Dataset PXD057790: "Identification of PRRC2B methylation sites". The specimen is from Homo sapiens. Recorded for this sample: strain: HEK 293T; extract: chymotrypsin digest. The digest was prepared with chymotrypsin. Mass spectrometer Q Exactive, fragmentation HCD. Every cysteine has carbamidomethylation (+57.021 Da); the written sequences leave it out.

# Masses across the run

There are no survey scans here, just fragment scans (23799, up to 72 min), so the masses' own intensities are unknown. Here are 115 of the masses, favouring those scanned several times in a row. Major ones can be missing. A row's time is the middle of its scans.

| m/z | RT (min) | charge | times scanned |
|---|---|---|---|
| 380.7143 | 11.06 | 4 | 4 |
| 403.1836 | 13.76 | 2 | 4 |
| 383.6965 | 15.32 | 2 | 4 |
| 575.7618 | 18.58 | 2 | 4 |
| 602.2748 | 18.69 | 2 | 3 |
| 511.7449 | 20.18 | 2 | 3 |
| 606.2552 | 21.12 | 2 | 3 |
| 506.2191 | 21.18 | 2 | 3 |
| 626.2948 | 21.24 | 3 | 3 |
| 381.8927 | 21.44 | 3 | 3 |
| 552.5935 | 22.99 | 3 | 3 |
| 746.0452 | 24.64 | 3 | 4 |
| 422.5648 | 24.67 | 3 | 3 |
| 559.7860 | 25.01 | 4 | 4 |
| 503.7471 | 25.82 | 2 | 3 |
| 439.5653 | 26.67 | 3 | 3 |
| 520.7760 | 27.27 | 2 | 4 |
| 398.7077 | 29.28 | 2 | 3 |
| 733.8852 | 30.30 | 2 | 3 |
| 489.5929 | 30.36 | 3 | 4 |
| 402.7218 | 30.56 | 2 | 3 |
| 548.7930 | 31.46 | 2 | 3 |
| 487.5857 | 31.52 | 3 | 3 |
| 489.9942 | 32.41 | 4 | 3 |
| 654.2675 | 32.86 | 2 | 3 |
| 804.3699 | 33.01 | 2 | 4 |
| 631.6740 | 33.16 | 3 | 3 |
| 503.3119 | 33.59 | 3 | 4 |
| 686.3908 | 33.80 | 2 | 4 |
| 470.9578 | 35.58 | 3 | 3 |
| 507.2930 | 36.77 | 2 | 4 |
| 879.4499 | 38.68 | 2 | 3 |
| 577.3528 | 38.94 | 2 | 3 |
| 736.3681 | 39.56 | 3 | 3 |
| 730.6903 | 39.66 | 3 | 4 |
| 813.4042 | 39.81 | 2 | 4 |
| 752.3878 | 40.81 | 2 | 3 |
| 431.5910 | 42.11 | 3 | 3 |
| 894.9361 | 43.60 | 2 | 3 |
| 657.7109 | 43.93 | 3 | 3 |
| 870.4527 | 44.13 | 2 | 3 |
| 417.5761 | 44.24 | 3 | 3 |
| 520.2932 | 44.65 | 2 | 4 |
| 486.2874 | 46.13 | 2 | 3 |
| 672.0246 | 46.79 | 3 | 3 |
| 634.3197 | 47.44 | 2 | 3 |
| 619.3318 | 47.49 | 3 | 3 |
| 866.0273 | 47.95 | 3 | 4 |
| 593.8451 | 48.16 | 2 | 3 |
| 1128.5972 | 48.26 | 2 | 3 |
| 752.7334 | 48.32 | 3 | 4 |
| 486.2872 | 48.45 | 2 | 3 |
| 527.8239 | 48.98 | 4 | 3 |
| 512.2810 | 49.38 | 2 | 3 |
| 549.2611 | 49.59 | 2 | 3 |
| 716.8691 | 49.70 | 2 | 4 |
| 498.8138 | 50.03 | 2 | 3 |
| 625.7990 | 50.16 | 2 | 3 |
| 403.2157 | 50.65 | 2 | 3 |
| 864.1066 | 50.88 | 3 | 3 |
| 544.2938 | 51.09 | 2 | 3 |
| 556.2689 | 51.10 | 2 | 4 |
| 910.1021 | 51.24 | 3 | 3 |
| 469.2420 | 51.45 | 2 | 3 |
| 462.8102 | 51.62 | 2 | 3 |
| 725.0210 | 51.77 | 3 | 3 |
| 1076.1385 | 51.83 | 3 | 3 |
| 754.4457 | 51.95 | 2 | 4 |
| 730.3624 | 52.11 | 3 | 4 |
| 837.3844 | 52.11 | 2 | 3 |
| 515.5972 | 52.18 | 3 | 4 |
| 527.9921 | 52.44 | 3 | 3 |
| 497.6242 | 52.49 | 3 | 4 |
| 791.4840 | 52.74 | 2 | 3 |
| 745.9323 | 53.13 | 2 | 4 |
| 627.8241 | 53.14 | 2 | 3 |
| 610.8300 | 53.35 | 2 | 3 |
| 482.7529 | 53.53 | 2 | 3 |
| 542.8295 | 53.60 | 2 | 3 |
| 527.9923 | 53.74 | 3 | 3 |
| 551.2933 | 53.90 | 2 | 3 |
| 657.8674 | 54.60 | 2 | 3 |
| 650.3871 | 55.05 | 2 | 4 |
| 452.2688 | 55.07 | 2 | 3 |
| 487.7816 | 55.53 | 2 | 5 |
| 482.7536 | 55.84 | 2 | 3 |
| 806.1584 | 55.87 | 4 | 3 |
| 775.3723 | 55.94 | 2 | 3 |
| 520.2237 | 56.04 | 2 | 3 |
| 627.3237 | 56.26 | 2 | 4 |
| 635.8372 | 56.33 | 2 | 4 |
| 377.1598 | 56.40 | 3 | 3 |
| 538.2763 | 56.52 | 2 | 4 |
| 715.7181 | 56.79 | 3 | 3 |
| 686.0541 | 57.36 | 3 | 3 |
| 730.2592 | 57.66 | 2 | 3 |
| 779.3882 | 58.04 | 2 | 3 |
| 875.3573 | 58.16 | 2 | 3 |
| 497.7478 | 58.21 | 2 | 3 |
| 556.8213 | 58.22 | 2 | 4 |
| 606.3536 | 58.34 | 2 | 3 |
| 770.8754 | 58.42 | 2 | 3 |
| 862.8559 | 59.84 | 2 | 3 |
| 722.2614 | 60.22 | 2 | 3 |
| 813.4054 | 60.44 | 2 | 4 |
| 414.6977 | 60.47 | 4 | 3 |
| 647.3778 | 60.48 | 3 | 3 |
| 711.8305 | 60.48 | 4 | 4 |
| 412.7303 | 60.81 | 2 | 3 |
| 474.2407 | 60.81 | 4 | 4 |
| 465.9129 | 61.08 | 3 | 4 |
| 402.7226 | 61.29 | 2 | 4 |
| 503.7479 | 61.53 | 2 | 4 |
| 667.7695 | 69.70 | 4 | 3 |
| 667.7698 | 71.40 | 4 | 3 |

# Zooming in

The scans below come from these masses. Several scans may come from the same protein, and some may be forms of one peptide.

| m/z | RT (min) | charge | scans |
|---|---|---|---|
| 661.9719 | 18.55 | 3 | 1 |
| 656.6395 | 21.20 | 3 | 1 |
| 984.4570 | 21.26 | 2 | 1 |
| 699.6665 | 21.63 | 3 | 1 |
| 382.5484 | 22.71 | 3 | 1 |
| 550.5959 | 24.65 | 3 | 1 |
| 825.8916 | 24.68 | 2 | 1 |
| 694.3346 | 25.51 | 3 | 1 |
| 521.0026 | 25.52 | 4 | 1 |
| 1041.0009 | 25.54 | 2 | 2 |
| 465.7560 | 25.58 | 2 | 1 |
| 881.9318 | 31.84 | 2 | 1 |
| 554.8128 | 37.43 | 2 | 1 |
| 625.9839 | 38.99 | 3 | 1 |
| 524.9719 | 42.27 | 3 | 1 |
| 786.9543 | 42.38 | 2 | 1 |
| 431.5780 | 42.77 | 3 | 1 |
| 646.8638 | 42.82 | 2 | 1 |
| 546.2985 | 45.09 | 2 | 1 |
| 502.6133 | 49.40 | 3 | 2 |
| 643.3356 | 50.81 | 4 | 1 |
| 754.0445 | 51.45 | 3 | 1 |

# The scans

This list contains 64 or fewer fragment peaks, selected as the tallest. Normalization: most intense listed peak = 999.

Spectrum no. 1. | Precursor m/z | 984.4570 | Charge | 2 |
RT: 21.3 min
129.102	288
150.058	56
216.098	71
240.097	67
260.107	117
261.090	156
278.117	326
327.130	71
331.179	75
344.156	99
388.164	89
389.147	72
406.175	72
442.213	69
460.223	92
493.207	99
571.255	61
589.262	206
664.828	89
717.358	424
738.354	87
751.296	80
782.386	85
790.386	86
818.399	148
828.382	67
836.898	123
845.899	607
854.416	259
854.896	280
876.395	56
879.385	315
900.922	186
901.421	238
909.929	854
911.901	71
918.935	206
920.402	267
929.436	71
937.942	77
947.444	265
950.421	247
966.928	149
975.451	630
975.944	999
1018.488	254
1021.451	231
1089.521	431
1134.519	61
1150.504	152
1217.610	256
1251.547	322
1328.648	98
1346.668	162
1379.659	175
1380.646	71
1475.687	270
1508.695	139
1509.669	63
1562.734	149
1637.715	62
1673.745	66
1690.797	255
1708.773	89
Best hit: KMAEEKTEAAKEESQQM
Confidence: 99%
Source protein: Eukaryotic translation initiation factor 3 subunit A (EIF3A, Q14152)
Interpreted peaks: 150.058 y(1)+ | 278.117 y(2)+ | 406.175 y(3)+ | 493.207 y(4)+ | 751.296 y(6)+ | 879.385 y(7)+ | 950.421 y(8)+ | 1021.451 y(9)+ | 1150.504 y(10)+ | 1251.547 y(11)+ | 1379.659 y(12)+ | 1508.695 y(13)+ | 1637.715 y(14)+ | 1708.773 y(15)+ | 854.896 y(15)++ | 920.402 y(16)++ | 331.179 b(3)+ | 460.223 b(4)+ | 589.262 b(5)+ | 717.358 b(6)+ | 818.399 b(7)+ | 947.444 b(8)+ | 1018.488 b(9)+ | 1089.521 b(10)+ | 1217.610 b(11)+ | 1346.668 b(12)+ | 1475.687 b(13)+ | 738.354 b(13)++ | 1562.734 b(14)+ | 1690.797 b(15)+ | 845.899 b(15)++ | 909.929 b(16)++ | 260.107 y(2)-H2O+ | 261.090 y(2)-NH3+ | 388.164 y(3)-H2O+ | 389.147 y(3)-NH3+ | 911.901 y(16)-NH3++ | 442.213 b(4)-H2O+ | 571.255 b(5)-H2O+ | 929.436 b(8)-H2O+ | 1328.648 b(12)-H2O+ | 664.828 b(12)-H2O++ | 1673.745 b(15)-NH3+ | 836.898 b(15)-H2O++ | 900.922 b(16)-H2O++ | 901.421 b(16)-NH3++ | 975.451 prec-H2O++ | 975.944 prec-NH3++ | 216.098 internal SQ | 344.156 internal SQQ

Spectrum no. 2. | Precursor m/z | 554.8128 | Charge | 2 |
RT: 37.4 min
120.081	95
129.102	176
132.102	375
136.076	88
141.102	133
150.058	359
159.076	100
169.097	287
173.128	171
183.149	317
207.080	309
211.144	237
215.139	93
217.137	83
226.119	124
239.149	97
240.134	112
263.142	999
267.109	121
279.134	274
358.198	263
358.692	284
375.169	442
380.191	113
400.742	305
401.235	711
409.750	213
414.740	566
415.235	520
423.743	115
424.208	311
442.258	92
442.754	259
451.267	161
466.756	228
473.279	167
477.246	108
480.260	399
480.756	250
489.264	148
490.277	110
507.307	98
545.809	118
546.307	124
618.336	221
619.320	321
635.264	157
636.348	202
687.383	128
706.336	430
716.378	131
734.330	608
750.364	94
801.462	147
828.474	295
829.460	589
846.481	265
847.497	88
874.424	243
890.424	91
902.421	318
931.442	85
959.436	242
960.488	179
Best hit: QKIHEPIML
Confidence: 99%
Source protein: Eukaryotic translation initiation factor 3 subunit A (EIF3A, Q14152)
Interpreted peaks: 132.102 y(1)+ | 263.142 y(2)+ | 473.279 y(4)+ | 507.307 b(4)+ | 636.348 b(5)+ | 846.481 b(7)+ | 423.743 b(7)++ | 489.264 b(8)++ | 239.149 b(2)-H2O+ | 240.134 b(2)-NH3+ | 490.277 b(4)-NH3+ | 618.336 b(5)-H2O+ | 619.320 b(5)-NH3+ | 716.378 b(6)-NH3+ | 358.198 b(6)-H2O++ | 358.692 b(6)-NH3++ | 828.474 b(7)-H2O+ | 829.460 b(7)-NH3+ | 414.740 b(7)-H2O++ | 415.235 b(7)-NH3++ | 960.488 b(8)-NH3+ | 480.260 b(8)-H2O++ | 480.756 b(8)-NH3++ | 545.809 prec-H2O++ | 546.307 prec-NH3++ | 183.149 internal PI-CO | 211.144 internal PI | 267.109 internal HE | 380.191 internal IHE | 477.246 internal IHEP

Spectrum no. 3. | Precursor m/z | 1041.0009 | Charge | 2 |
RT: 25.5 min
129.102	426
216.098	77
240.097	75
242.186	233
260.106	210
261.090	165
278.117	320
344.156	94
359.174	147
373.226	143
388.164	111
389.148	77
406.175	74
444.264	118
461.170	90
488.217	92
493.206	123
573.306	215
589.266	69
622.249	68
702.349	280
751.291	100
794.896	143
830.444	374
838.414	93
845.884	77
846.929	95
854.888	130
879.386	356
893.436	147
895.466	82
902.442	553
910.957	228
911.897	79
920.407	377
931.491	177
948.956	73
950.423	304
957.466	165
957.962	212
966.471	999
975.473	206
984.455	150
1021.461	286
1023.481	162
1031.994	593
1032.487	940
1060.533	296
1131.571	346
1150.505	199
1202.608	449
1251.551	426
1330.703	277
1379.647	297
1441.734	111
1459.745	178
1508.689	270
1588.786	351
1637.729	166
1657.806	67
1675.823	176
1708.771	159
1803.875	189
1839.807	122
Against scan 1, this peptide measures about 113.09 Da heavier. The peaks in common include scan 1's y(10)+, y(11)+, y(12)+, y(13)+, y(14)+, y(15)+, y(15)++ and y(16)++. Moved by the same mass: that scan's b(3)+ to 444.264 (b(4)+ here), b(4)+ to 573.306 (b(5)+ here), b(5)+ to 702.349 (b(6)+ here), b(6)+ to 830.444 (b(7)+ here), b(7)+ to 931.491 (b(8)+ here).
Best hit: LKMAEEKTEAAKEESQQM
Confidence: 99%
Source protein: Eukaryotic translation initiation factor 3 subunit A (EIF3A, Q14152)
Interpreted peaks: 278.117 y(2)+ | 406.175 y(3)+ | 493.206 y(4)+ | 622.249 y(5)+ | 751.291 y(6)+ | 879.386 y(7)+ | 950.423 y(8)+ | 1021.461 y(9)+ | 1150.505 y(10)+ | 1251.551 y(11)+ | 1379.647 y(12)+ | 1508.689 y(13)+ | 1637.729 y(14)+ | 1708.771 y(15)+ | 854.888 y(15)++ | 1839.807 y(16)+ | 920.407 y(16)++ | 984.455 y(17)++ | 242.186 b(2)+ | 373.226 b(3)+ | 444.264 b(4)+ | 573.306 b(5)+ | 702.349 b(6)+ | 830.444 b(7)+ | 931.491 b(8)+ | 1060.533 b(9)+ | 1131.571 b(10)+ | 1202.608 b(11)+ | 1330.703 b(12)+ | 1459.745 b(13)+ | 1588.786 b(14)+ | 794.896 b(14)++ | 1675.823 b(15)+ | 838.414 b(15)++ | 1803.875 b(16)+ | 902.442 b(16)++ | 966.471 b(17)++ | 260.106 y(2)-H2O+ | 261.090 y(2)-NH3+ | 388.164 y(3)-H2O+ | 389.148 y(3)-NH3+ | 845.884 y(15)-H2O++ | 911.897 y(16)-NH3++ | 1441.734 b(13)-H2O+ | 1657.806 b(15)-H2O+ | 893.436 b(16)-H2O++ | 957.466 b(17)-H2O++ | 957.962 b(17)-NH3++ | 1031.994 prec-H2O++ | 1032.487 prec-NH3++ | 216.098 internal SQ | 344.156 internal SQQ | 461.170 internal MAEE

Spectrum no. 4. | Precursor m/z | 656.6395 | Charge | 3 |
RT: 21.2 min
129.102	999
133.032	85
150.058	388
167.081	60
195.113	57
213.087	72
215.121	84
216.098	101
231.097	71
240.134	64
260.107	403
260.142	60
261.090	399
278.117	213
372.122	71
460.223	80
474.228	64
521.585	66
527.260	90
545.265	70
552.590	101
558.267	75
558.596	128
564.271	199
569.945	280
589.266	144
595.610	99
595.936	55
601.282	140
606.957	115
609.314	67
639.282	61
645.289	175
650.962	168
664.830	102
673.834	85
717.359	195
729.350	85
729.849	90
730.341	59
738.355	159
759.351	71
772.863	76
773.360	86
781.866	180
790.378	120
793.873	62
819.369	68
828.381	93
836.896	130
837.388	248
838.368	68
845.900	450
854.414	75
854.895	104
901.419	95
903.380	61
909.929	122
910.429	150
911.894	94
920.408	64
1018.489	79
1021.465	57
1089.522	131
The same neutral mass as scan 1, at another charge and at about the same time. The peaks in common include scan 1's b(13)++, b(15)++, b(16)++, y(1)+, y(2)+, y(9)+, y(15)++ and y(16)++.
Best hit: KMAEEKTEAAKEESQQM
Confidence: 99%
Source protein: Eukaryotic translation initiation factor 3 subunit A (EIF3A, Q14152)
Interpreted peaks: 150.058 y(1)+ | 278.117 y(2)+ | 1021.465 y(9)+ | 819.369 y(14)++ | 854.895 y(15)++ | 920.408 y(16)++ | 260.142 b(2)+ | 460.223 b(4)+ | 589.266 b(5)+ | 717.359 b(6)+ | 474.228 b(8)++ | 1018.489 b(9)+ | 1089.522 b(10)+ | 545.265 b(10)++ | 609.314 b(11)++ | 673.834 b(12)++ | 738.355 b(13)++ | 781.866 b(14)++ | 845.900 b(15)++ | 909.929 b(16)++ | 260.107 y(2)-H2O+ | 261.090 y(2)-NH3+ | 911.894 y(16)-NH3++ | 664.830 b(12)-H2O++ | 729.350 b(13)-H2O++ | 729.849 b(13)-NH3++ | 772.863 b(14)-H2O++ | 773.360 b(14)-NH3++ | 836.896 b(15)-H2O++ | 837.388 b(15)-NH3++ | 901.419 b(16)-NH3++ | 650.962 prec-NH3+++ | 213.087 internal TE-H2O | 216.098 internal SQ | 231.097 internal TE | 910.429 b(16)++ M+1

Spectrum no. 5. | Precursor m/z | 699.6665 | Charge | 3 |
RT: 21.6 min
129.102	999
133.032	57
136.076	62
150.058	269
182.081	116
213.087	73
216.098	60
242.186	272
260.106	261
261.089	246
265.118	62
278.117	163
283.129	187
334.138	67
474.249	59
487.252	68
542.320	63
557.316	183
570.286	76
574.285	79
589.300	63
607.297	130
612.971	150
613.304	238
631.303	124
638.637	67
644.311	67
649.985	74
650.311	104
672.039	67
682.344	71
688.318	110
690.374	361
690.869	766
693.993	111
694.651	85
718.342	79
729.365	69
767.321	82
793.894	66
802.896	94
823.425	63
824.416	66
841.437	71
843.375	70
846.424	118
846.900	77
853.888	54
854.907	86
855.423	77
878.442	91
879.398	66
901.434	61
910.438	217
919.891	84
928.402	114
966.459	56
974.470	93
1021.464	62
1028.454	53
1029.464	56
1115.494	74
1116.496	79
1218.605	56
Compared with scan 3, the neutral mass is about 15.99 Da heavier. Shared peaks include that scan's b(2)+, y(2)+, y(7)+ and y(9)+. Moved by the same mass, divided by the ion's charge: scan 3's b(5)+ to 589.300, b(6)+ to 718.342, b(11)+ to 1218.605, b(14)++ to 802.896, b(16)++ to 910.438.
Best hit: LKM(ox)AEEKTEAAKEESQQM
Confidence: 99%
Source protein: Eukaryotic translation initiation factor 3 subunit A (EIF3A, Q14152)
Interpreted peaks: 150.058 y(1)+ | 278.117 y(2)+ | 879.398 y(7)+ | 1021.464 y(9)+ | 928.402 y(16)++ | 242.186 b(2)+ | 589.300 b(5)+ | 718.342 b(6)+ | 474.249 b(8)++ | 574.285 b(10)++ | 1218.605 b(11)+ | 802.896 b(14)++ | 910.438 b(16)++ | 974.470 b(17)++ | 260.106 y(2)-H2O+ | 261.089 y(2)-NH3+ | 919.891 y(16)-NH3++ | 729.365 b(13)-H2O++ | 793.894 b(14)-H2O++ | 901.434 b(16)-H2O++ | 693.993 prec-NH3+++

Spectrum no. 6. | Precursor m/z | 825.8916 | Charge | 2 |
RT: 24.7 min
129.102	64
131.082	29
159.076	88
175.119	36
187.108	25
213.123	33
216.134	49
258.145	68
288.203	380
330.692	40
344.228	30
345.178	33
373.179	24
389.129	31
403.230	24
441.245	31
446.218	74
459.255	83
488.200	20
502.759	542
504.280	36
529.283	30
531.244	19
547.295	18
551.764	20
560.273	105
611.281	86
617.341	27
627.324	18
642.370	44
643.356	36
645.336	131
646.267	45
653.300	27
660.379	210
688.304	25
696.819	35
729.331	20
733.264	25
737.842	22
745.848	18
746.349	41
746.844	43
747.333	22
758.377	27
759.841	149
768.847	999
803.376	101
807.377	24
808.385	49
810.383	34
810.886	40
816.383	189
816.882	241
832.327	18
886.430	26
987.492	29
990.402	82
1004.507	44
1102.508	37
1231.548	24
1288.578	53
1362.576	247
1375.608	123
Best hit: SAVSGEDTQDRTDRL via the M+1 peak
Confidence: 99%
Source protein: Eukaryotic translation initiation factor 3 subunit A (EIF3A, Q14152)
Interpreted peaks: 288.203 y(2)+ | 403.230 y(3)+ | 504.280 y(4)+ | 660.379 y(5)+ | 1004.507 y(8)+ | 502.759 y(8)++ | 560.273 y(9)++ | 653.300 y(11)++ | 696.819 y(12)++ | 746.349 y(13)++ | 159.076 b(2)+ | 258.145 b(3)+ | 345.178 b(4)+ | 531.244 b(6)+ | 646.267 b(7)+ | 990.402 b(10)+ | 1362.576 b(13)+ | 759.841 b(14)++ | 642.370 y(5)-H2O+ | 643.356 y(5)-NH3+ | 758.377 y(6)-NH3+ | 886.430 y(7)-NH3+ | 987.492 y(8)-NH3+ | 1102.508 y(9)-NH3+ | 551.764 y(9)-NH3++ | 1231.548 y(10)-NH3+ | 1288.578 y(11)-NH3+ | 1375.608 y(12)-NH3+ | 688.304 y(12)-NH3++ | 737.842 y(13)-NH3++ | 131.082 a(2)+ | 816.383 prec-H2O++ | 816.882 prec-NH3++ | 187.108 internal VS | 389.129 internal SGED | 529.283 internal RTDR | 746.844 y(13)++ M+1

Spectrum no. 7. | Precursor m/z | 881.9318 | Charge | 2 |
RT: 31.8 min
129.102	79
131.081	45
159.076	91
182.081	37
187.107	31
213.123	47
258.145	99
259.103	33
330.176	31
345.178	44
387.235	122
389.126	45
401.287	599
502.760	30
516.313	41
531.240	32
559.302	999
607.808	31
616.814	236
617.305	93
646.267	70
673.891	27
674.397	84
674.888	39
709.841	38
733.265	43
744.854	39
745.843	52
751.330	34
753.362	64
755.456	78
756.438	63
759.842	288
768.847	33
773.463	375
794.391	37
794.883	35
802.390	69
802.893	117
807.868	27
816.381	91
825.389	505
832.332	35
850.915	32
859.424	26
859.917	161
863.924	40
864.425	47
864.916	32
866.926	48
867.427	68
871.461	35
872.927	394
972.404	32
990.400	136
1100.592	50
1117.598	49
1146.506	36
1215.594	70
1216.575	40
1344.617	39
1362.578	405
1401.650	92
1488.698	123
Best hit: SAVSGEDTQDRTDRLL
Confidence: 99%
Source protein: Eukaryotic translation initiation factor 3 subunit A (EIF3A, Q14152)
Interpreted peaks: 401.287 y(3)+ | 516.313 y(4)+ | 773.463 y(6)+ | 1117.598 y(9)+ | 559.302 y(9)++ | 616.814 y(10)++ | 709.841 y(12)++ | 753.362 y(13)++ | 802.893 y(14)++ | 159.076 b(2)+ | 258.145 b(3)+ | 345.178 b(4)+ | 531.240 b(6)+ | 646.267 b(7)+ | 990.400 b(10)+ | 1146.506 b(11)+ | 1362.578 b(13)+ | 759.842 b(14)++ | 816.381 b(15)++ | 755.456 y(6)-H2O+ | 756.438 y(6)-NH3+ | 871.461 y(7)-NH3+ | 1215.594 y(10)-NH3+ | 607.808 y(10)-H2O++ | 1401.650 y(12)-NH3+ | 1488.698 y(13)-NH3+ | 744.854 y(13)-NH3++ | 751.330 b(14)-NH3++ | 807.868 b(15)-NH3++ | 131.081 a(2)+ | 872.927 prec-H2O++ | 187.107 internal VS

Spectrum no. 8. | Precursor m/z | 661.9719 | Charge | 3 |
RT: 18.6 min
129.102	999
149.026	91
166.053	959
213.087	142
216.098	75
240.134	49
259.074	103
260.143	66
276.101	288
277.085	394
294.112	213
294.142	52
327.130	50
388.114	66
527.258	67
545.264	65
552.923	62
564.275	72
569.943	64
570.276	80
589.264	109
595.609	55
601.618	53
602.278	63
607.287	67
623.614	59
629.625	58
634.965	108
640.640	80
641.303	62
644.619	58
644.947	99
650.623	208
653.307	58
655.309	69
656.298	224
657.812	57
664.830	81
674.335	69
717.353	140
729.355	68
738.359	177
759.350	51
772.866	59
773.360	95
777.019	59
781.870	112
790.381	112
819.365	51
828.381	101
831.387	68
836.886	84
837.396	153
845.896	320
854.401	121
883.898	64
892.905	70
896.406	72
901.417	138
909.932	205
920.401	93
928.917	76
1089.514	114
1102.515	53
Compared with scan 1, the neutral mass is about 15.99 Da heavier. Shared peaks include that scan's b(5)+, b(6)+, b(10)+, b(13)++, b(15)++ and b(16)++. Shifted by that mass: that scan's y(1)+ to 166.053, y(2)+ to 294.112.
Best hit: KMAEEKTEAAKEESQQM(ox)
Confidence: 99%
Source protein: Eukaryotic translation initiation factor 3 subunit A (EIF3A, Q14152)
Interpreted peaks: 166.053 y(1)+ | 294.112 y(2)+ | 260.143 b(2)+ | 589.264 b(5)+ | 717.353 b(6)+ | 1089.514 b(10)+ | 545.264 b(10)++ | 738.359 b(13)++ | 781.870 b(14)++ | 845.896 b(15)++ | 909.932 b(16)++ | 276.101 y(2)-H2O+ | 277.085 y(2)-NH3+ | 831.387 y(7)-CH4SO+ | 664.830 b(12)-H2O++ | 729.355 b(13)-H2O++ | 772.866 b(14)-H2O++ | 773.360 b(14)-NH3++ | 836.886 b(15)-H2O++ | 837.396 b(15)-NH3++ | 901.417 b(16)-NH3++ | 640.640 prec-CH4SO+++ | 656.298 prec-NH3+++ | 216.098 internal SQ

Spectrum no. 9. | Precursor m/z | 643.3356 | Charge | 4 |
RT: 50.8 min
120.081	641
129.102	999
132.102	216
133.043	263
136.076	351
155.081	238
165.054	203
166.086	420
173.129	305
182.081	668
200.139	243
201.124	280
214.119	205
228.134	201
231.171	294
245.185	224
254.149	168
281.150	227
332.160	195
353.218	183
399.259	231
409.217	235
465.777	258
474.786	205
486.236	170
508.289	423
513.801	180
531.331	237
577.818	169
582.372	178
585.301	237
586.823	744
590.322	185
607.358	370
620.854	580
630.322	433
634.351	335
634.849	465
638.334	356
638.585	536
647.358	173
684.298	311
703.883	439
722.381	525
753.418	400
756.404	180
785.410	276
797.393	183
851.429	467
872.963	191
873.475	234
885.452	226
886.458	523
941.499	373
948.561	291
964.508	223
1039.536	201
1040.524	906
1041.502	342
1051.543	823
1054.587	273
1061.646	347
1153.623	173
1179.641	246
Best hit: QYKNICQQVNIKSLEDVVRAY via the M+2 peak
Confidence: 65%
Alternatives: QYKN(deam)ICQQVNIKSLEDVVRAY via the M+1 peak [10%]; QYKNICQQ(deam)VNIKSLEDVVRAY via the M+1 peak [10%]; QYKNICQ(deam)QVNIKSLEDVVRAY via the M+1 peak [10%]
The extra dalton could be deamidation or an isotope peak.
Source protein: Eukaryotic translation initiation factor 3 subunit A (EIF3A, Q14152)
Interpreted peaks for the leading candidate: 182.081 y(1)+ | 409.217 y(3)+ | 508.289 y(4)+ | 607.358 y(5)+ | 722.381 y(6)+ | 851.429 y(7)+ | 964.508 y(8)+ | 1051.543 y(9)+ | 1179.641 y(10)+ | 590.322 y(10)++ | 703.883 y(12)++ | 753.418 y(13)++ | 647.358 b(5)+ | 872.963 y(15)-NH3++ | 630.322 b(5)-NH3+ | 638.334 prec-H2O++++ | 638.585 prec-NH3++++ | 133.043 immonium C(cam) | 136.076 immonium Y

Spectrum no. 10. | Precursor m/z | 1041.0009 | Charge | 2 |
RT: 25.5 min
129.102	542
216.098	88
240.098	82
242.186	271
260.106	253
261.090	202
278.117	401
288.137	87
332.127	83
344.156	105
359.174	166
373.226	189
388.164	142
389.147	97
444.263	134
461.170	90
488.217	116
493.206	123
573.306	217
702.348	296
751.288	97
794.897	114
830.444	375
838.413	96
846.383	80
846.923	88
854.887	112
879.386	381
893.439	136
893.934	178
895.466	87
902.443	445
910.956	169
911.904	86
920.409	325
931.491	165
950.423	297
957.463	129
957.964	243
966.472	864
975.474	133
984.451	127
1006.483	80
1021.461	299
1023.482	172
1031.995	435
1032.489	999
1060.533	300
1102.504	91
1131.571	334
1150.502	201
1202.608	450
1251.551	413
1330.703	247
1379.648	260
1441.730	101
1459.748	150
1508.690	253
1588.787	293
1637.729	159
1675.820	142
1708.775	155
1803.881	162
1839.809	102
The same precursor as scan 3 and at about the same time. The peaks in common include that scan's y(12)+, y(13)+, y(14)+, y(15)+, y(15)++, y(16)+, y(16)++ and y(17)++.
Best hit: LKMAEEKTEAAKEESQQM
Confidence: 99%
Source protein: Eukaryotic translation initiation factor 3 subunit A (EIF3A, Q14152)
Interpreted peaks: 278.117 y(2)+ | 493.206 y(4)+ | 751.288 y(6)+ | 879.386 y(7)+ | 950.423 y(8)+ | 1021.461 y(9)+ | 1150.502 y(10)+ | 1251.551 y(11)+ | 1379.648 y(12)+ | 1508.690 y(13)+ | 1637.729 y(14)+ | 1708.775 y(15)+ | 854.887 y(15)++ | 1839.809 y(16)+ | 920.409 y(16)++ | 984.451 y(17)++ | 242.186 b(2)+ | 373.226 b(3)+ | 444.263 b(4)+ | 573.306 b(5)+ | 702.348 b(6)+ | 830.444 b(7)+ | 931.491 b(8)+ | 1060.533 b(9)+ | 1131.571 b(10)+ | 1202.608 b(11)+ | 1330.703 b(12)+ | 1459.748 b(13)+ | 1588.787 b(14)+ | 794.897 b(14)++ | 1675.820 b(15)+ | 838.413 b(15)++ | 1803.881 b(16)+ | 902.443 b(16)++ | 966.472 b(17)++ | 260.106 y(2)-H2O+ | 261.090 y(2)-NH3+ | 388.164 y(3)-H2O+ | 389.147 y(3)-NH3+ | 1441.730 b(13)-H2O+ | 893.439 b(16)-H2O++ | 893.934 b(16)-NH3++ | 957.463 b(17)-H2O++ | 957.964 b(17)-NH3++ | 1031.995 prec-H2O++ | 1032.489 prec-NH3++ | 216.098 internal SQ | 332.127 internal MAE | 344.156 internal SQQ | 461.170 internal MAEE

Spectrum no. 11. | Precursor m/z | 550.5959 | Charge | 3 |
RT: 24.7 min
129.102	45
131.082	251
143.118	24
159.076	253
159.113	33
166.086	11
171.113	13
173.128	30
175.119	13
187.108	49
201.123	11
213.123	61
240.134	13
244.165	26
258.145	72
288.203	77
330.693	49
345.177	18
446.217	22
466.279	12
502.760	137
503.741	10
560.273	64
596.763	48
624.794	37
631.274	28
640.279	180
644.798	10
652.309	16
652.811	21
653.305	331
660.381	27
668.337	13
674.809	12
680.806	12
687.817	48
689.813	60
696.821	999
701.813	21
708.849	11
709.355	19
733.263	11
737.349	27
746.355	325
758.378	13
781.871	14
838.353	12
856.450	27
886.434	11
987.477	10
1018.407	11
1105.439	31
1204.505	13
Relative to scan 7, the neutral mass is about 113.08 Da lighter. The peaks in common include scan 7's b(2)+, b(3)+ and b(4)+. Shifted by that mass, divided by the ion's charge: scan 7's y(3)+ to 288.203 (y(2)+ here), y(6)+ to 660.381 (y(5)+ here), y(9)++ to 502.760 (y(8)++ here), y(10)++ to 560.273 (y(9)++ here), y(12)++ to 653.305 (y(11)++ here).
Best hit: SAVSGEDTQDRTDRL
Confidence: 99%
Source protein: Eukaryotic translation initiation factor 3 subunit A (EIF3A, Q14152)
Interpreted peaks: 288.203 y(2)+ | 660.381 y(5)+ | 330.693 y(5)++ | 502.760 y(8)++ | 560.273 y(9)++ | 624.794 y(10)++ | 653.305 y(11)++ | 696.821 y(12)++ | 746.355 y(13)++ | 781.871 y(14)++ | 159.076 b(2)+ | 258.145 b(3)+ | 345.177 b(4)+ | 758.378 y(6)-NH3+ | 886.434 y(7)-NH3+ | 987.477 y(8)-NH3+ | 644.798 y(11)-NH3++ | 687.817 y(12)-H2O++ | 737.349 y(13)-H2O++ | 240.134 b(3)-H2O+ | 131.082 a(2)+ | 143.118 internal AV-CO | 159.113 internal VS-CO | 171.113 internal AV | 187.108 internal VS

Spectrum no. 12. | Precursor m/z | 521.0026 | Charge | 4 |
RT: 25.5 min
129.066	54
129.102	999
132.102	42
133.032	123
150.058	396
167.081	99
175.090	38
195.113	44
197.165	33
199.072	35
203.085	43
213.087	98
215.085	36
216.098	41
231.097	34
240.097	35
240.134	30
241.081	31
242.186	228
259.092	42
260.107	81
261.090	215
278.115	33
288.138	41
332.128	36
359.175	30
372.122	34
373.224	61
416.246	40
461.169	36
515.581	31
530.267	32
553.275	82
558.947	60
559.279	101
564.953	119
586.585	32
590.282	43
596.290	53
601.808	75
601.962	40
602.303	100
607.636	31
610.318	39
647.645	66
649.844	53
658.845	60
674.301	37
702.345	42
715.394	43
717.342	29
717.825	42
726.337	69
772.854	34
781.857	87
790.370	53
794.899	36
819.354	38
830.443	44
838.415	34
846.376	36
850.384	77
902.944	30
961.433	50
Same neutral mass as scan 3, in a different charge state and at about the same time. The peaks in common include that scan's b(2)+, b(3)+, b(6)+, b(7)+, b(14)++, b(15)++ and y(2)+.
Best hit: LKMAEEKTEAAKEESQQM
Confidence: 99%
Source protein: Eukaryotic translation initiation factor 3 subunit A (EIF3A, Q14152)
Interpreted peaks: 150.058 y(1)+ | 278.115 y(2)+ | 819.354 y(14)++ | 242.186 b(2)+ | 373.224 b(3)+ | 702.345 b(6)+ | 830.443 b(7)+ | 601.808 b(11)++ | 794.899 b(14)++ | 530.267 b(14)+++ | 838.415 b(15)++ | 559.279 b(15)+++ | 601.962 b(16)+++ | 260.107 y(2)-H2O+ | 261.090 y(2)-NH3+ | 846.376 y(15)-NH3++ | 332.128 internal MAE | 461.169 internal MAEE

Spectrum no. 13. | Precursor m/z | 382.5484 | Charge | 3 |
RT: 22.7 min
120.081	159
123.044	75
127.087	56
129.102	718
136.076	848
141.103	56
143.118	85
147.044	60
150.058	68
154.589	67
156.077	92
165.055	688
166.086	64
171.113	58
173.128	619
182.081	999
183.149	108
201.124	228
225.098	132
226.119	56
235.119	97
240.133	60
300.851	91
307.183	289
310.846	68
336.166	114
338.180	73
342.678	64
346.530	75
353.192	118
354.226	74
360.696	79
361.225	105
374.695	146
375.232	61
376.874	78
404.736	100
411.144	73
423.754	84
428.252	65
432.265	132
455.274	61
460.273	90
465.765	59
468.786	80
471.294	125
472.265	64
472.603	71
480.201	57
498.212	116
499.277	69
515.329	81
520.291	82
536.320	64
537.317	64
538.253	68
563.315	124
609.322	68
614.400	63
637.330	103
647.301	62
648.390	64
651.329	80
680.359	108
Best hit: KSHLAKEGLY
Confidence: 99%
Source protein: Eukaryotic translation initiation factor 3 subunit A (EIF3A, Q14152)
Interpreted peaks: 182.081 y(1)+ | 609.322 y(5)+ | 680.359 y(6)+ | 353.192 b(3)+ | 537.317 b(5)+ | 336.166 b(3)-NH3+ | 520.291 b(5)-NH3+ | 648.390 b(6)-NH3+ | 376.874 prec-NH3+++ | 338.180 internal SHL | 428.252 internal KEGL | 136.076 immonium Y

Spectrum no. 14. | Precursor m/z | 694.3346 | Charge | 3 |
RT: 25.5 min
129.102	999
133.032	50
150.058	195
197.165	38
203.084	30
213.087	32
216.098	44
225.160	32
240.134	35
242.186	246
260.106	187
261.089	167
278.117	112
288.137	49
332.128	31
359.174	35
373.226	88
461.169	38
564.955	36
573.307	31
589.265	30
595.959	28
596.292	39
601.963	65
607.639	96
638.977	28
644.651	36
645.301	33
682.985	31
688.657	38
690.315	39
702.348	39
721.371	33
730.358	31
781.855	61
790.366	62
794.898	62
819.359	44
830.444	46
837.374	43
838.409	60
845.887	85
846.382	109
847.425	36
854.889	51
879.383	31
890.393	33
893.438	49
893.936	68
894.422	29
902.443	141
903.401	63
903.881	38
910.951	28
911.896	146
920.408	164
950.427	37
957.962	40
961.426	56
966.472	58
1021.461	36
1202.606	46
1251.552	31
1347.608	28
The same neutral mass as scan 12, at another charge and at about the same time. Recurring here: scan 12's b(2)+, b(3)+, b(6)+, b(7)+, b(14)++, b(15)++, y(1)+ and y(2)+.
Best hit: LKMAEEKTEAAKEESQQM
Confidence: 99%
Source protein: Eukaryotic translation initiation factor 3 subunit A (EIF3A, Q14152)
Interpreted peaks: 150.058 y(1)+ | 278.117 y(2)+ | 879.383 y(7)+ | 950.427 y(8)+ | 1021.461 y(9)+ | 1251.552 y(11)+ | 854.889 y(15)++ | 920.408 y(16)++ | 242.186 b(2)+ | 373.226 b(3)+ | 573.307 b(5)+ | 702.348 b(6)+ | 830.444 b(7)+ | 1202.606 b(11)+ | 794.898 b(14)++ | 838.409 b(15)++ | 902.443 b(16)++ | 966.472 b(17)++ | 260.106 y(2)-H2O+ | 261.089 y(2)-NH3+ | 845.887 y(15)-H2O++ | 846.382 y(15)-NH3++ | 911.896 y(16)-NH3++ | 225.160 b(2)-NH3+ | 721.371 b(13)-H2O++ | 893.438 b(16)-H2O++ | 893.936 b(16)-NH3++ | 957.962 b(17)-NH3++ | 688.657 prec-NH3+++ | 203.084 internal MA | 216.098 internal SQ | 332.128 internal MAE | 461.169 internal MAEE

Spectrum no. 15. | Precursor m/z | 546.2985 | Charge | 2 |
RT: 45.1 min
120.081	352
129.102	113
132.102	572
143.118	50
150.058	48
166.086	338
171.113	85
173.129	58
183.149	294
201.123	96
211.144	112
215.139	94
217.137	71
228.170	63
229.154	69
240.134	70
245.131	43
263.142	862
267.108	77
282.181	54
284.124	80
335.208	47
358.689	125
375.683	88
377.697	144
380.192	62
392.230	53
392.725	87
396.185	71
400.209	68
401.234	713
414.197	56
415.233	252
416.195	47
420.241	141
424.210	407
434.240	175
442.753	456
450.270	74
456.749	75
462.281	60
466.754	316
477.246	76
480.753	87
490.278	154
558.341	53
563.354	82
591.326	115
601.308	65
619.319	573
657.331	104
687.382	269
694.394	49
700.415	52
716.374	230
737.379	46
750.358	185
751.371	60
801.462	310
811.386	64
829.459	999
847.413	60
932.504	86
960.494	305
Against scan 2, this peptide measures about 17.03 Da lighter. Recurring here: scan 2's y(1)+ and y(2)+. Moved by the same mass, divided by the ion's charge: that scan's b(4)+ to 490.278, b(5)+ to 619.319, b(7)+ to 829.459, b(7)++ to 415.233, b(8)++ to 480.753.
Best hit: (pyro)-QKIHEPIML
Confidence: 99%
Source protein: Eukaryotic translation initiation factor 3 subunit A (EIF3A, Q14152)
Interpreted peaks: 132.102 y(1)+ | 263.142 y(2)+ | 240.134 b(2)+ | 490.278 b(4)+ | 619.319 b(5)+ | 716.374 b(6)+ | 358.689 b(6)++ | 829.459 b(7)+ | 415.233 b(7)++ | 960.494 b(8)+ | 480.753 b(8)++ | 245.131 y(2)-H2O+ | 335.208 b(3)-H2O+ | 601.308 b(5)-H2O+ | 462.281 a(4)+ | 591.326 a(5)+ | 801.462 a(7)+ | 932.504 a(8)+ | 380.192 internal IHE | 477.246 internal IHEP

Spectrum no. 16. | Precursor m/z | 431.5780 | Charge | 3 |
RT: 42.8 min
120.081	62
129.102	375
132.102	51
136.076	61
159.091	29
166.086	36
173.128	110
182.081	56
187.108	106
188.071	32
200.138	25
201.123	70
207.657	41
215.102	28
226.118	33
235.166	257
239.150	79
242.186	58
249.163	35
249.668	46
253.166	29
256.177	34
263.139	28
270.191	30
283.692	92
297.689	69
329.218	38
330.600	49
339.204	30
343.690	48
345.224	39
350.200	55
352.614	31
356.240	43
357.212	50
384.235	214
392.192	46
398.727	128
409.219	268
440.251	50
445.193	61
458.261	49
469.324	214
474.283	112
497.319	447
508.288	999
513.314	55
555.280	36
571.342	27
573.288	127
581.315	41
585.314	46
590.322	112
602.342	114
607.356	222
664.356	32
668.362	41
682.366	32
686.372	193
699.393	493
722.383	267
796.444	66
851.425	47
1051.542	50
Best hit: IKSLEDVVRAY
Confidence: 99%
Source protein: Eukaryotic translation initiation factor 3 subunit A (EIF3A, Q14152)
Interpreted peaks: 182.081 y(1)+ | 409.219 y(3)+ | 508.288 y(4)+ | 607.356 y(5)+ | 722.383 y(6)+ | 851.425 y(7)+ | 1051.542 y(9)+ | 590.322 y(10)++ | 242.186 b(2)+ | 329.218 b(3)+ | 571.342 b(5)+ | 686.372 b(6)+ | 343.690 b(6)++ | 392.192 y(3)-NH3+ | 581.315 y(10)-H2O++ | 668.362 b(6)-H2O+ | 445.193 internal SLED | 458.261 internal KSLE | 136.076 immonium Y

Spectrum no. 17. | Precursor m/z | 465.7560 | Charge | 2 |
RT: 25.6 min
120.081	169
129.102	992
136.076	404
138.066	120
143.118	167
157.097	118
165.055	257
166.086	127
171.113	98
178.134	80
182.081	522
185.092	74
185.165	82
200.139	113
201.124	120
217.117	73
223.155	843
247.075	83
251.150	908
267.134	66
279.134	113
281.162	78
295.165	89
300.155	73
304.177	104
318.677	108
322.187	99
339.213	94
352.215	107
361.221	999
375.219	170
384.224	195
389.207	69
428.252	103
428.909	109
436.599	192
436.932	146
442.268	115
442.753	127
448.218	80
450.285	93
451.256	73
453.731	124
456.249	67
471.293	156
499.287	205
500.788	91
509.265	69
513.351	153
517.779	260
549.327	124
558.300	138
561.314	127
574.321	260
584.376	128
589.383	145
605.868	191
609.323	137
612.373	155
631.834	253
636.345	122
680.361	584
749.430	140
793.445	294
Compared with scan 13, this peptide measures about 215.13 Da lighter. The peaks in common include that scan's y(1)+, y(5)+ and y(6)+. Shifted by that mass: scan 13's b(5)+ to 322.187 (b(3)+ here).
Best hit: HLAKEGLY
Confidence: 99%
Source protein: Eukaryotic translation initiation factor 3 subunit A (EIF3A, Q14152)
Interpreted peaks: 182.081 y(1)+ | 295.165 y(2)+ | 609.323 y(5)+ | 680.361 y(6)+ | 793.445 y(7)+ | 251.150 b(2)+ | 322.187 b(3)+ | 450.285 b(4)+ | 636.345 b(6)+ | 318.677 b(6)++ | 749.430 b(7)+ | 375.219 b(7)++ | 304.177 b(3)-H2O+ | 561.314 b(5)-H2O+ | 281.162 b(5)-H2O++ | 223.155 a(2)+ | 300.155 internal EGL | 428.252 internal KEGL | 442.268 internal LAKE | 136.076 immonium Y

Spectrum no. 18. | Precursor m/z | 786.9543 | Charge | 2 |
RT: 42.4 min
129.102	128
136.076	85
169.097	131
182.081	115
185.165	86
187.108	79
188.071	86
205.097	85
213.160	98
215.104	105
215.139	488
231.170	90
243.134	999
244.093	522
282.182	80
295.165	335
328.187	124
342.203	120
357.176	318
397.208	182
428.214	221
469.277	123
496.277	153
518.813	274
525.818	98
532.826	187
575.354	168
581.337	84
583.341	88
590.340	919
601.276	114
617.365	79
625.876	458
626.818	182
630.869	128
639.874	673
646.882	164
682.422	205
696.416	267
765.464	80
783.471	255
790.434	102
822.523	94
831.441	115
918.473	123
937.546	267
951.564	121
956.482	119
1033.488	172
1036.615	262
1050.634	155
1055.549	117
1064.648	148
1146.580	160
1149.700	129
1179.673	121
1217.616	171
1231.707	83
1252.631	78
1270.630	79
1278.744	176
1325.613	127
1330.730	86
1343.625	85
Best hit: LEVGKKQPALDVLY
Confidence: 99%
Source protein: Eukaryotic translation initiation factor 3 subunit A (EIF3A, Q14152)
Interpreted peaks: 182.081 y(1)+ | 295.165 y(2)+ | 790.434 y(7)+ | 1231.707 y(11)+ | 243.134 b(2)+ | 342.203 b(3)+ | 783.471 b(7)+ | 951.564 b(9)+ | 1064.648 b(10)+ | 532.826 b(10)++ | 1179.673 b(11)+ | 590.340 b(11)++ | 1278.744 b(12)+ | 639.874 b(12)++ | 696.416 b(13)++ | 765.464 b(7)-H2O+ | 581.337 b(11)-H2O++ | 630.869 b(12)-H2O++ | 215.139 a(2)+ | 169.097 internal PA | 185.165 internal VL-CO | 187.108 internal DV-CO | 213.160 internal VL | 215.104 internal DV | 282.182 internal PAL | 328.187 internal LDV | 397.208 internal PALD | 496.277 internal PALDV | 136.076 immonium Y
Probable second peptide in the scan: DQLALDSPKGCGTVL [z=2] - 231.170 y(2)+ | 244.093 b(2)+ | 357.176 b(3)+ | 428.214 b(4)+ | 831.441 y(8)+ | 918.473 y(9)+ | 1146.580 y(11)+ | 1217.616 y(12)+ | 1343.625 b(13)+

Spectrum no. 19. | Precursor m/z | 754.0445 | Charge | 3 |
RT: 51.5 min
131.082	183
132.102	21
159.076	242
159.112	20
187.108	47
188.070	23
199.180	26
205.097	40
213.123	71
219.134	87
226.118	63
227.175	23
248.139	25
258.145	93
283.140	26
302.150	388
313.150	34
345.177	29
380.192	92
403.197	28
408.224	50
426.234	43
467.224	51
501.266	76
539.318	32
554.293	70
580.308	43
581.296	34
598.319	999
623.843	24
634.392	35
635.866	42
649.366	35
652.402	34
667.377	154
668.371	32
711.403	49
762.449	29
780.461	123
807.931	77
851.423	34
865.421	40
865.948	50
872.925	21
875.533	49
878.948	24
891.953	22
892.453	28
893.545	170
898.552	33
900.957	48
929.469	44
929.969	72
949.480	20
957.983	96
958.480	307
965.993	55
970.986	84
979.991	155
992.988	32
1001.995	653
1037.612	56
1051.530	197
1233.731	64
Relative to scan 7, this peptide measures about 497.26 Da heavier. The peaks in common include scan 7's b(2)+, b(3)+ and b(4)+. Moved by the same mass, divided by the ion's charge: that scan's y(3)+ to 898.552 (y(7)+ here), y(9)++ to 807.931 (y(13)++ here), y(12)++ to 958.480 (y(16)++ here), y(13)++ to 1001.995 (y(17)++ here), y(14)++ to 1051.530 (y(18)++ here).
Best hit: SAVSGEDTQDRTDRLLLTPW
Confidence: 99%
Source protein: Eukaryotic translation initiation factor 3 subunit A (EIF3A, Q14152)
Interpreted peaks: 205.097 y(1)+ | 302.150 y(2)+ | 403.197 y(3)+ | 898.552 y(7)+ | 635.866 y(10)++ | 807.931 y(13)++ | 929.969 y(15)++ | 958.480 y(16)++ | 1001.995 y(17)++ | 1051.530 y(18)++ | 159.076 b(2)+ | 258.145 b(3)+ | 345.177 b(4)+ | 872.925 b(16)++ | 929.469 b(17)++ | 979.991 b(18)++ | 949.480 y(16)-H2O++ | 992.988 y(17)-H2O++ | 970.986 b(18)-H2O++ | 131.082 a(2)+ | 159.112 internal VS-CO | 187.108 internal VS | 199.180 internal LL-CO | 227.175 internal LL

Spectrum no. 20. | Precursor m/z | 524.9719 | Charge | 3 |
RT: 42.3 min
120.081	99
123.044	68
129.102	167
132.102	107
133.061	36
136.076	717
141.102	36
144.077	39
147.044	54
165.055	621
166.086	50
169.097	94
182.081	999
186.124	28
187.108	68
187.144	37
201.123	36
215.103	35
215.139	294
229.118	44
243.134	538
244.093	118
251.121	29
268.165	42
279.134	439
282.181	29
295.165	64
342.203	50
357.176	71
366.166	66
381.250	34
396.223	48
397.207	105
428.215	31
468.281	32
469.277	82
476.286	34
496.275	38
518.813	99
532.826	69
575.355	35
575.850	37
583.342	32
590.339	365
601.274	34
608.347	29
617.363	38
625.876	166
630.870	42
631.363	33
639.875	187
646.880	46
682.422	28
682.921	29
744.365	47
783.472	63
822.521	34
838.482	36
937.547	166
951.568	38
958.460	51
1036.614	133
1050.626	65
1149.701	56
Same neutral mass as scan 18, at another charge and at about the same time. Shared peaks include that scan's b(3)+, b(7)+, b(9)+, b(10)++, b(11)++, b(12)++, y(1)+ and y(2)+.
Best hit: LEVGKKQPALDVLY
Confidence: 99%
Source protein: Eukaryotic translation initiation factor 3 subunit A (EIF3A, Q14152)
Interpreted peaks: 182.081 y(1)+ | 295.165 y(2)+ | 243.134 b(2)+ | 342.203 b(3)+ | 783.472 b(7)+ | 951.568 b(9)+ | 476.286 b(9)++ | 532.826 b(10)++ | 590.339 b(11)++ | 639.875 b(12)++ | 630.870 b(12)-H2O++ | 631.363 b(12)-NH3++ | 215.139 a(2)+ | 141.102 internal PA-CO | 169.097 internal PA | 186.124 internal GK | 187.108 internal DV-CO | 201.123 internal EV-CO | 215.103 internal DV | 229.118 internal EV | 282.181 internal PAL | 397.207 internal PALD | 496.275 internal PALDV | 136.076 immonium Y

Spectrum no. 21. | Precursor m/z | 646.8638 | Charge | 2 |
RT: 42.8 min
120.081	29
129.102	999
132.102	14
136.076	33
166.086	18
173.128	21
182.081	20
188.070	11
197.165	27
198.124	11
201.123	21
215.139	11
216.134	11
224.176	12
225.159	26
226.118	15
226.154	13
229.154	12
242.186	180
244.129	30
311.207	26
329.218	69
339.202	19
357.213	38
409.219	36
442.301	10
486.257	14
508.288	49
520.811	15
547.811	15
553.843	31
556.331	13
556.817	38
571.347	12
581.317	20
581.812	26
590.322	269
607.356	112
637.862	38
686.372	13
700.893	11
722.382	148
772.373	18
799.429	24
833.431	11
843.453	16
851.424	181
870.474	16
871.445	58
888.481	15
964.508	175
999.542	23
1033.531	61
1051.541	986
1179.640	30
The same neutral mass as scan 16, at another charge and at about the same time. Shared peaks include scan 16's y(1)+, y(3)+, y(4)+, y(5)+, y(6)+, y(7)+, y(9)+ and y(10)++.
Best hit: IKSLEDVVRAY
Confidence: 99%
Source protein: Eukaryotic translation initiation factor 3 subunit A (EIF3A, Q14152)
Interpreted peaks: 182.081 y(1)+ | 409.219 y(3)+ | 508.288 y(4)+ | 607.356 y(5)+ | 722.382 y(6)+ | 851.424 y(7)+ | 964.508 y(8)+ | 1051.541 y(9)+ | 1179.640 y(10)+ | 590.322 y(10)++ | 242.186 b(2)+ | 329.218 b(3)+ | 442.301 b(4)+ | 571.347 b(5)+ | 686.372 b(6)+ | 520.811 b(9)++ | 556.331 b(10)++ | 1033.531 y(9)-H2O+ | 581.317 y(10)-H2O++ | 581.812 y(10)-NH3++ | 224.176 b(2)-H2O+ | 225.159 b(2)-NH3+ | 311.207 b(3)-H2O+ | 547.811 b(10)-NH3++ | 637.862 prec-H2O++ | 173.128 internal SL-CO | 198.124 internal KS-H2O | 201.123 internal SL | 216.134 internal KS | 136.076 immonium Y

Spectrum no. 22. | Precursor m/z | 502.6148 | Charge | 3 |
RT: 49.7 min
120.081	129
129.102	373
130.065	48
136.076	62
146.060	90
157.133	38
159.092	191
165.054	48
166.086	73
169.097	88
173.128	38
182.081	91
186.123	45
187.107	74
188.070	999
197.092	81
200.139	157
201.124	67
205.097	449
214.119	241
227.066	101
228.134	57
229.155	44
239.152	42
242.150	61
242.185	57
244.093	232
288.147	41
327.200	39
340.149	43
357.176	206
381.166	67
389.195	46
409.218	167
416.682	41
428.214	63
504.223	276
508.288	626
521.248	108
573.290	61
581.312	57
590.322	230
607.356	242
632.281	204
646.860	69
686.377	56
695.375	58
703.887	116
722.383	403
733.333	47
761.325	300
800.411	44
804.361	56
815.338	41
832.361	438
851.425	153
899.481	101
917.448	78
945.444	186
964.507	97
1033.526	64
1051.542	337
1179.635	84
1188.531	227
Compared with scan 21, the neutral mass is about 213.11 Da heavier. The peaks in common include that scan's y(4)+, y(5)+, y(6)+, y(7)+, y(8)+, y(9)+, y(10)+ and y(10)++. Moved by the same mass: that scan's b(6)+ to 899.481 (b(8)+ here).
Best hit: VNIKSLEDVVRAY
Confidence: 99%
Source protein: Eukaryotic translation initiation factor 3 subunit A (EIF3A, Q14152)
Interpreted peaks: 182.081 y(1)+ | 409.218 y(3)+ | 508.288 y(4)+ | 607.356 y(5)+ | 722.383 y(6)+ | 851.425 y(7)+ | 964.507 y(8)+ | 1051.542 y(9)+ | 1179.635 y(10)+ | 590.322 y(10)++ | 646.860 y(11)++ | 703.887 y(12)++ | 214.119 b(2)+ | 327.200 b(3)+ | 899.481 b(8)+ | 1033.526 y(9)-H2O+ | 581.312 y(10)-H2O++ | 695.375 y(12)-NH3++ | 197.092 b(2)-NH3+ | 186.123 a(2)+ | 136.076 immonium Y

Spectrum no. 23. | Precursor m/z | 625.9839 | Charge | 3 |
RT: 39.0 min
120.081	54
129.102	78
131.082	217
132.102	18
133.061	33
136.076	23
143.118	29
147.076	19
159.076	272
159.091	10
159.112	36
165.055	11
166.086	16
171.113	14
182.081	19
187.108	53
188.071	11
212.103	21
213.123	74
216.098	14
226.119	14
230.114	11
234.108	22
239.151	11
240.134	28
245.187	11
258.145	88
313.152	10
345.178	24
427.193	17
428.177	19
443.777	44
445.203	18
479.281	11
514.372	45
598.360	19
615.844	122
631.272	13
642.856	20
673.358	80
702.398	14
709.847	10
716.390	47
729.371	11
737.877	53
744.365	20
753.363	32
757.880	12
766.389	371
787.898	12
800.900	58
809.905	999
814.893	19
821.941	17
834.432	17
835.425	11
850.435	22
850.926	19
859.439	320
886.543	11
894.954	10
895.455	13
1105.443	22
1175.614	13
Compared with scan 7, this peptide measures about 113.08 Da heavier. Recurring here: that scan's b(2)+, b(3)+ and b(4)+. Moved by the same mass, divided by the ion's charge: scan 7's y(3)+ to 514.372 (y(4)+ here), y(6)+ to 886.543 (y(7)+ here), y(9)++ to 615.844 (y(10)++ here), y(10)++ to 673.358 (y(11)++ here), y(12)++ to 766.389 (y(13)++ here).
Best hit: SAVSGEDTQDRTDRLLL
Confidence: 99%
Source protein: Eukaryotic translation initiation factor 3 subunit A (EIF3A, Q14152)
Interpreted peaks: 132.102 y(1)+ | 245.187 y(2)+ | 514.372 y(4)+ | 886.543 y(7)+ | 443.777 y(7)++ | 615.844 y(10)++ | 673.358 y(11)++ | 737.877 y(12)++ | 766.389 y(13)++ | 809.905 y(14)++ | 859.439 y(15)++ | 894.954 y(16)++ | 159.076 b(2)+ | 258.145 b(3)+ | 345.178 b(4)+ | 729.371 y(12)-NH3++ | 757.880 y(13)-NH3++ | 800.900 y(14)-H2O++ | 850.435 y(15)-H2O++ | 850.926 y(15)-NH3++ | 240.134 b(3)-H2O+ | 131.082 a(2)+ | 143.118 internal AV-CO | 159.112 internal VS-CO | 171.113 internal AV | 187.108 internal VS | 212.103 internal TQ-H2O | 230.114 internal TQ | 895.455 y(16)++ M+1

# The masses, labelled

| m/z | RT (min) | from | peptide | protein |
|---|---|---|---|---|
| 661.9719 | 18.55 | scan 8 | KMAEEKTEAAKEESQQM(ox) | EIF3A |
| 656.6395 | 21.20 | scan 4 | KMAEEKTEAAKEESQQM | EIF3A |
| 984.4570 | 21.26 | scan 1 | KMAEEKTEAAKEESQQM | EIF3A |
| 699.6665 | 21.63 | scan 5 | LKM(ox)AEEKTEAAKEESQQM | EIF3A |
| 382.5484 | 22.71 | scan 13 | KSHLAKEGLY | EIF3A |
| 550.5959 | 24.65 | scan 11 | SAVSGEDTQDRTDRL | EIF3A |
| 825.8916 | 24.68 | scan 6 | SAVSGEDTQDRTDRL via the M+1 peak | EIF3A |
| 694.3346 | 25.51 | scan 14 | LKMAEEKTEAAKEESQQM | EIF3A |
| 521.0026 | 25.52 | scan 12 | LKMAEEKTEAAKEESQQM | EIF3A |
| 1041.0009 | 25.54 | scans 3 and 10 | LKMAEEKTEAAKEESQQM | EIF3A |
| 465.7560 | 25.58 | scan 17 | HLAKEGLY | EIF3A |
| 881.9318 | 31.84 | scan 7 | SAVSGEDTQDRTDRLL | EIF3A |
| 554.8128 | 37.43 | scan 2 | QKIHEPIML | EIF3A |
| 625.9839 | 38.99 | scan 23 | SAVSGEDTQDRTDRLLL | EIF3A |
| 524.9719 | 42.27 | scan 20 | LEVGKKQPALDVLY | EIF3A |
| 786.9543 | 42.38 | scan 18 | LEVGKKQPALDVLY | EIF3A |
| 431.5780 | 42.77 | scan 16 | IKSLEDVVRAY | EIF3A |
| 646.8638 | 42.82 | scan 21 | IKSLEDVVRAY | EIF3A |
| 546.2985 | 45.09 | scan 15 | (pyro)-QKIHEPIML | EIF3A |
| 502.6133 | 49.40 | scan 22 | VNIKSLEDVVRAY | EIF3A |
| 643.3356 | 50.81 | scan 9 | QYKNICQQVNIKSLEDVVRAY via the M+2 peak (uncertain) | EIF3A |
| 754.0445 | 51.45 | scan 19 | SAVSGEDTQDRTDRLLLTPW | EIF3A |

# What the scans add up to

- Scans 1, 2, 3, 4, 5, 6, 7, 8, 9, 10, 11, 12, 13, 14, 15, 16, 17, 18, 19, 20, 21, 22 and 23: 13 peptides of Eukaryotic translation initiation factor 3 subunit A (EIF3A, Q14152). These scans cover residues 19-32, 44-52, 63-111 and 130-149 of its 1382 residues.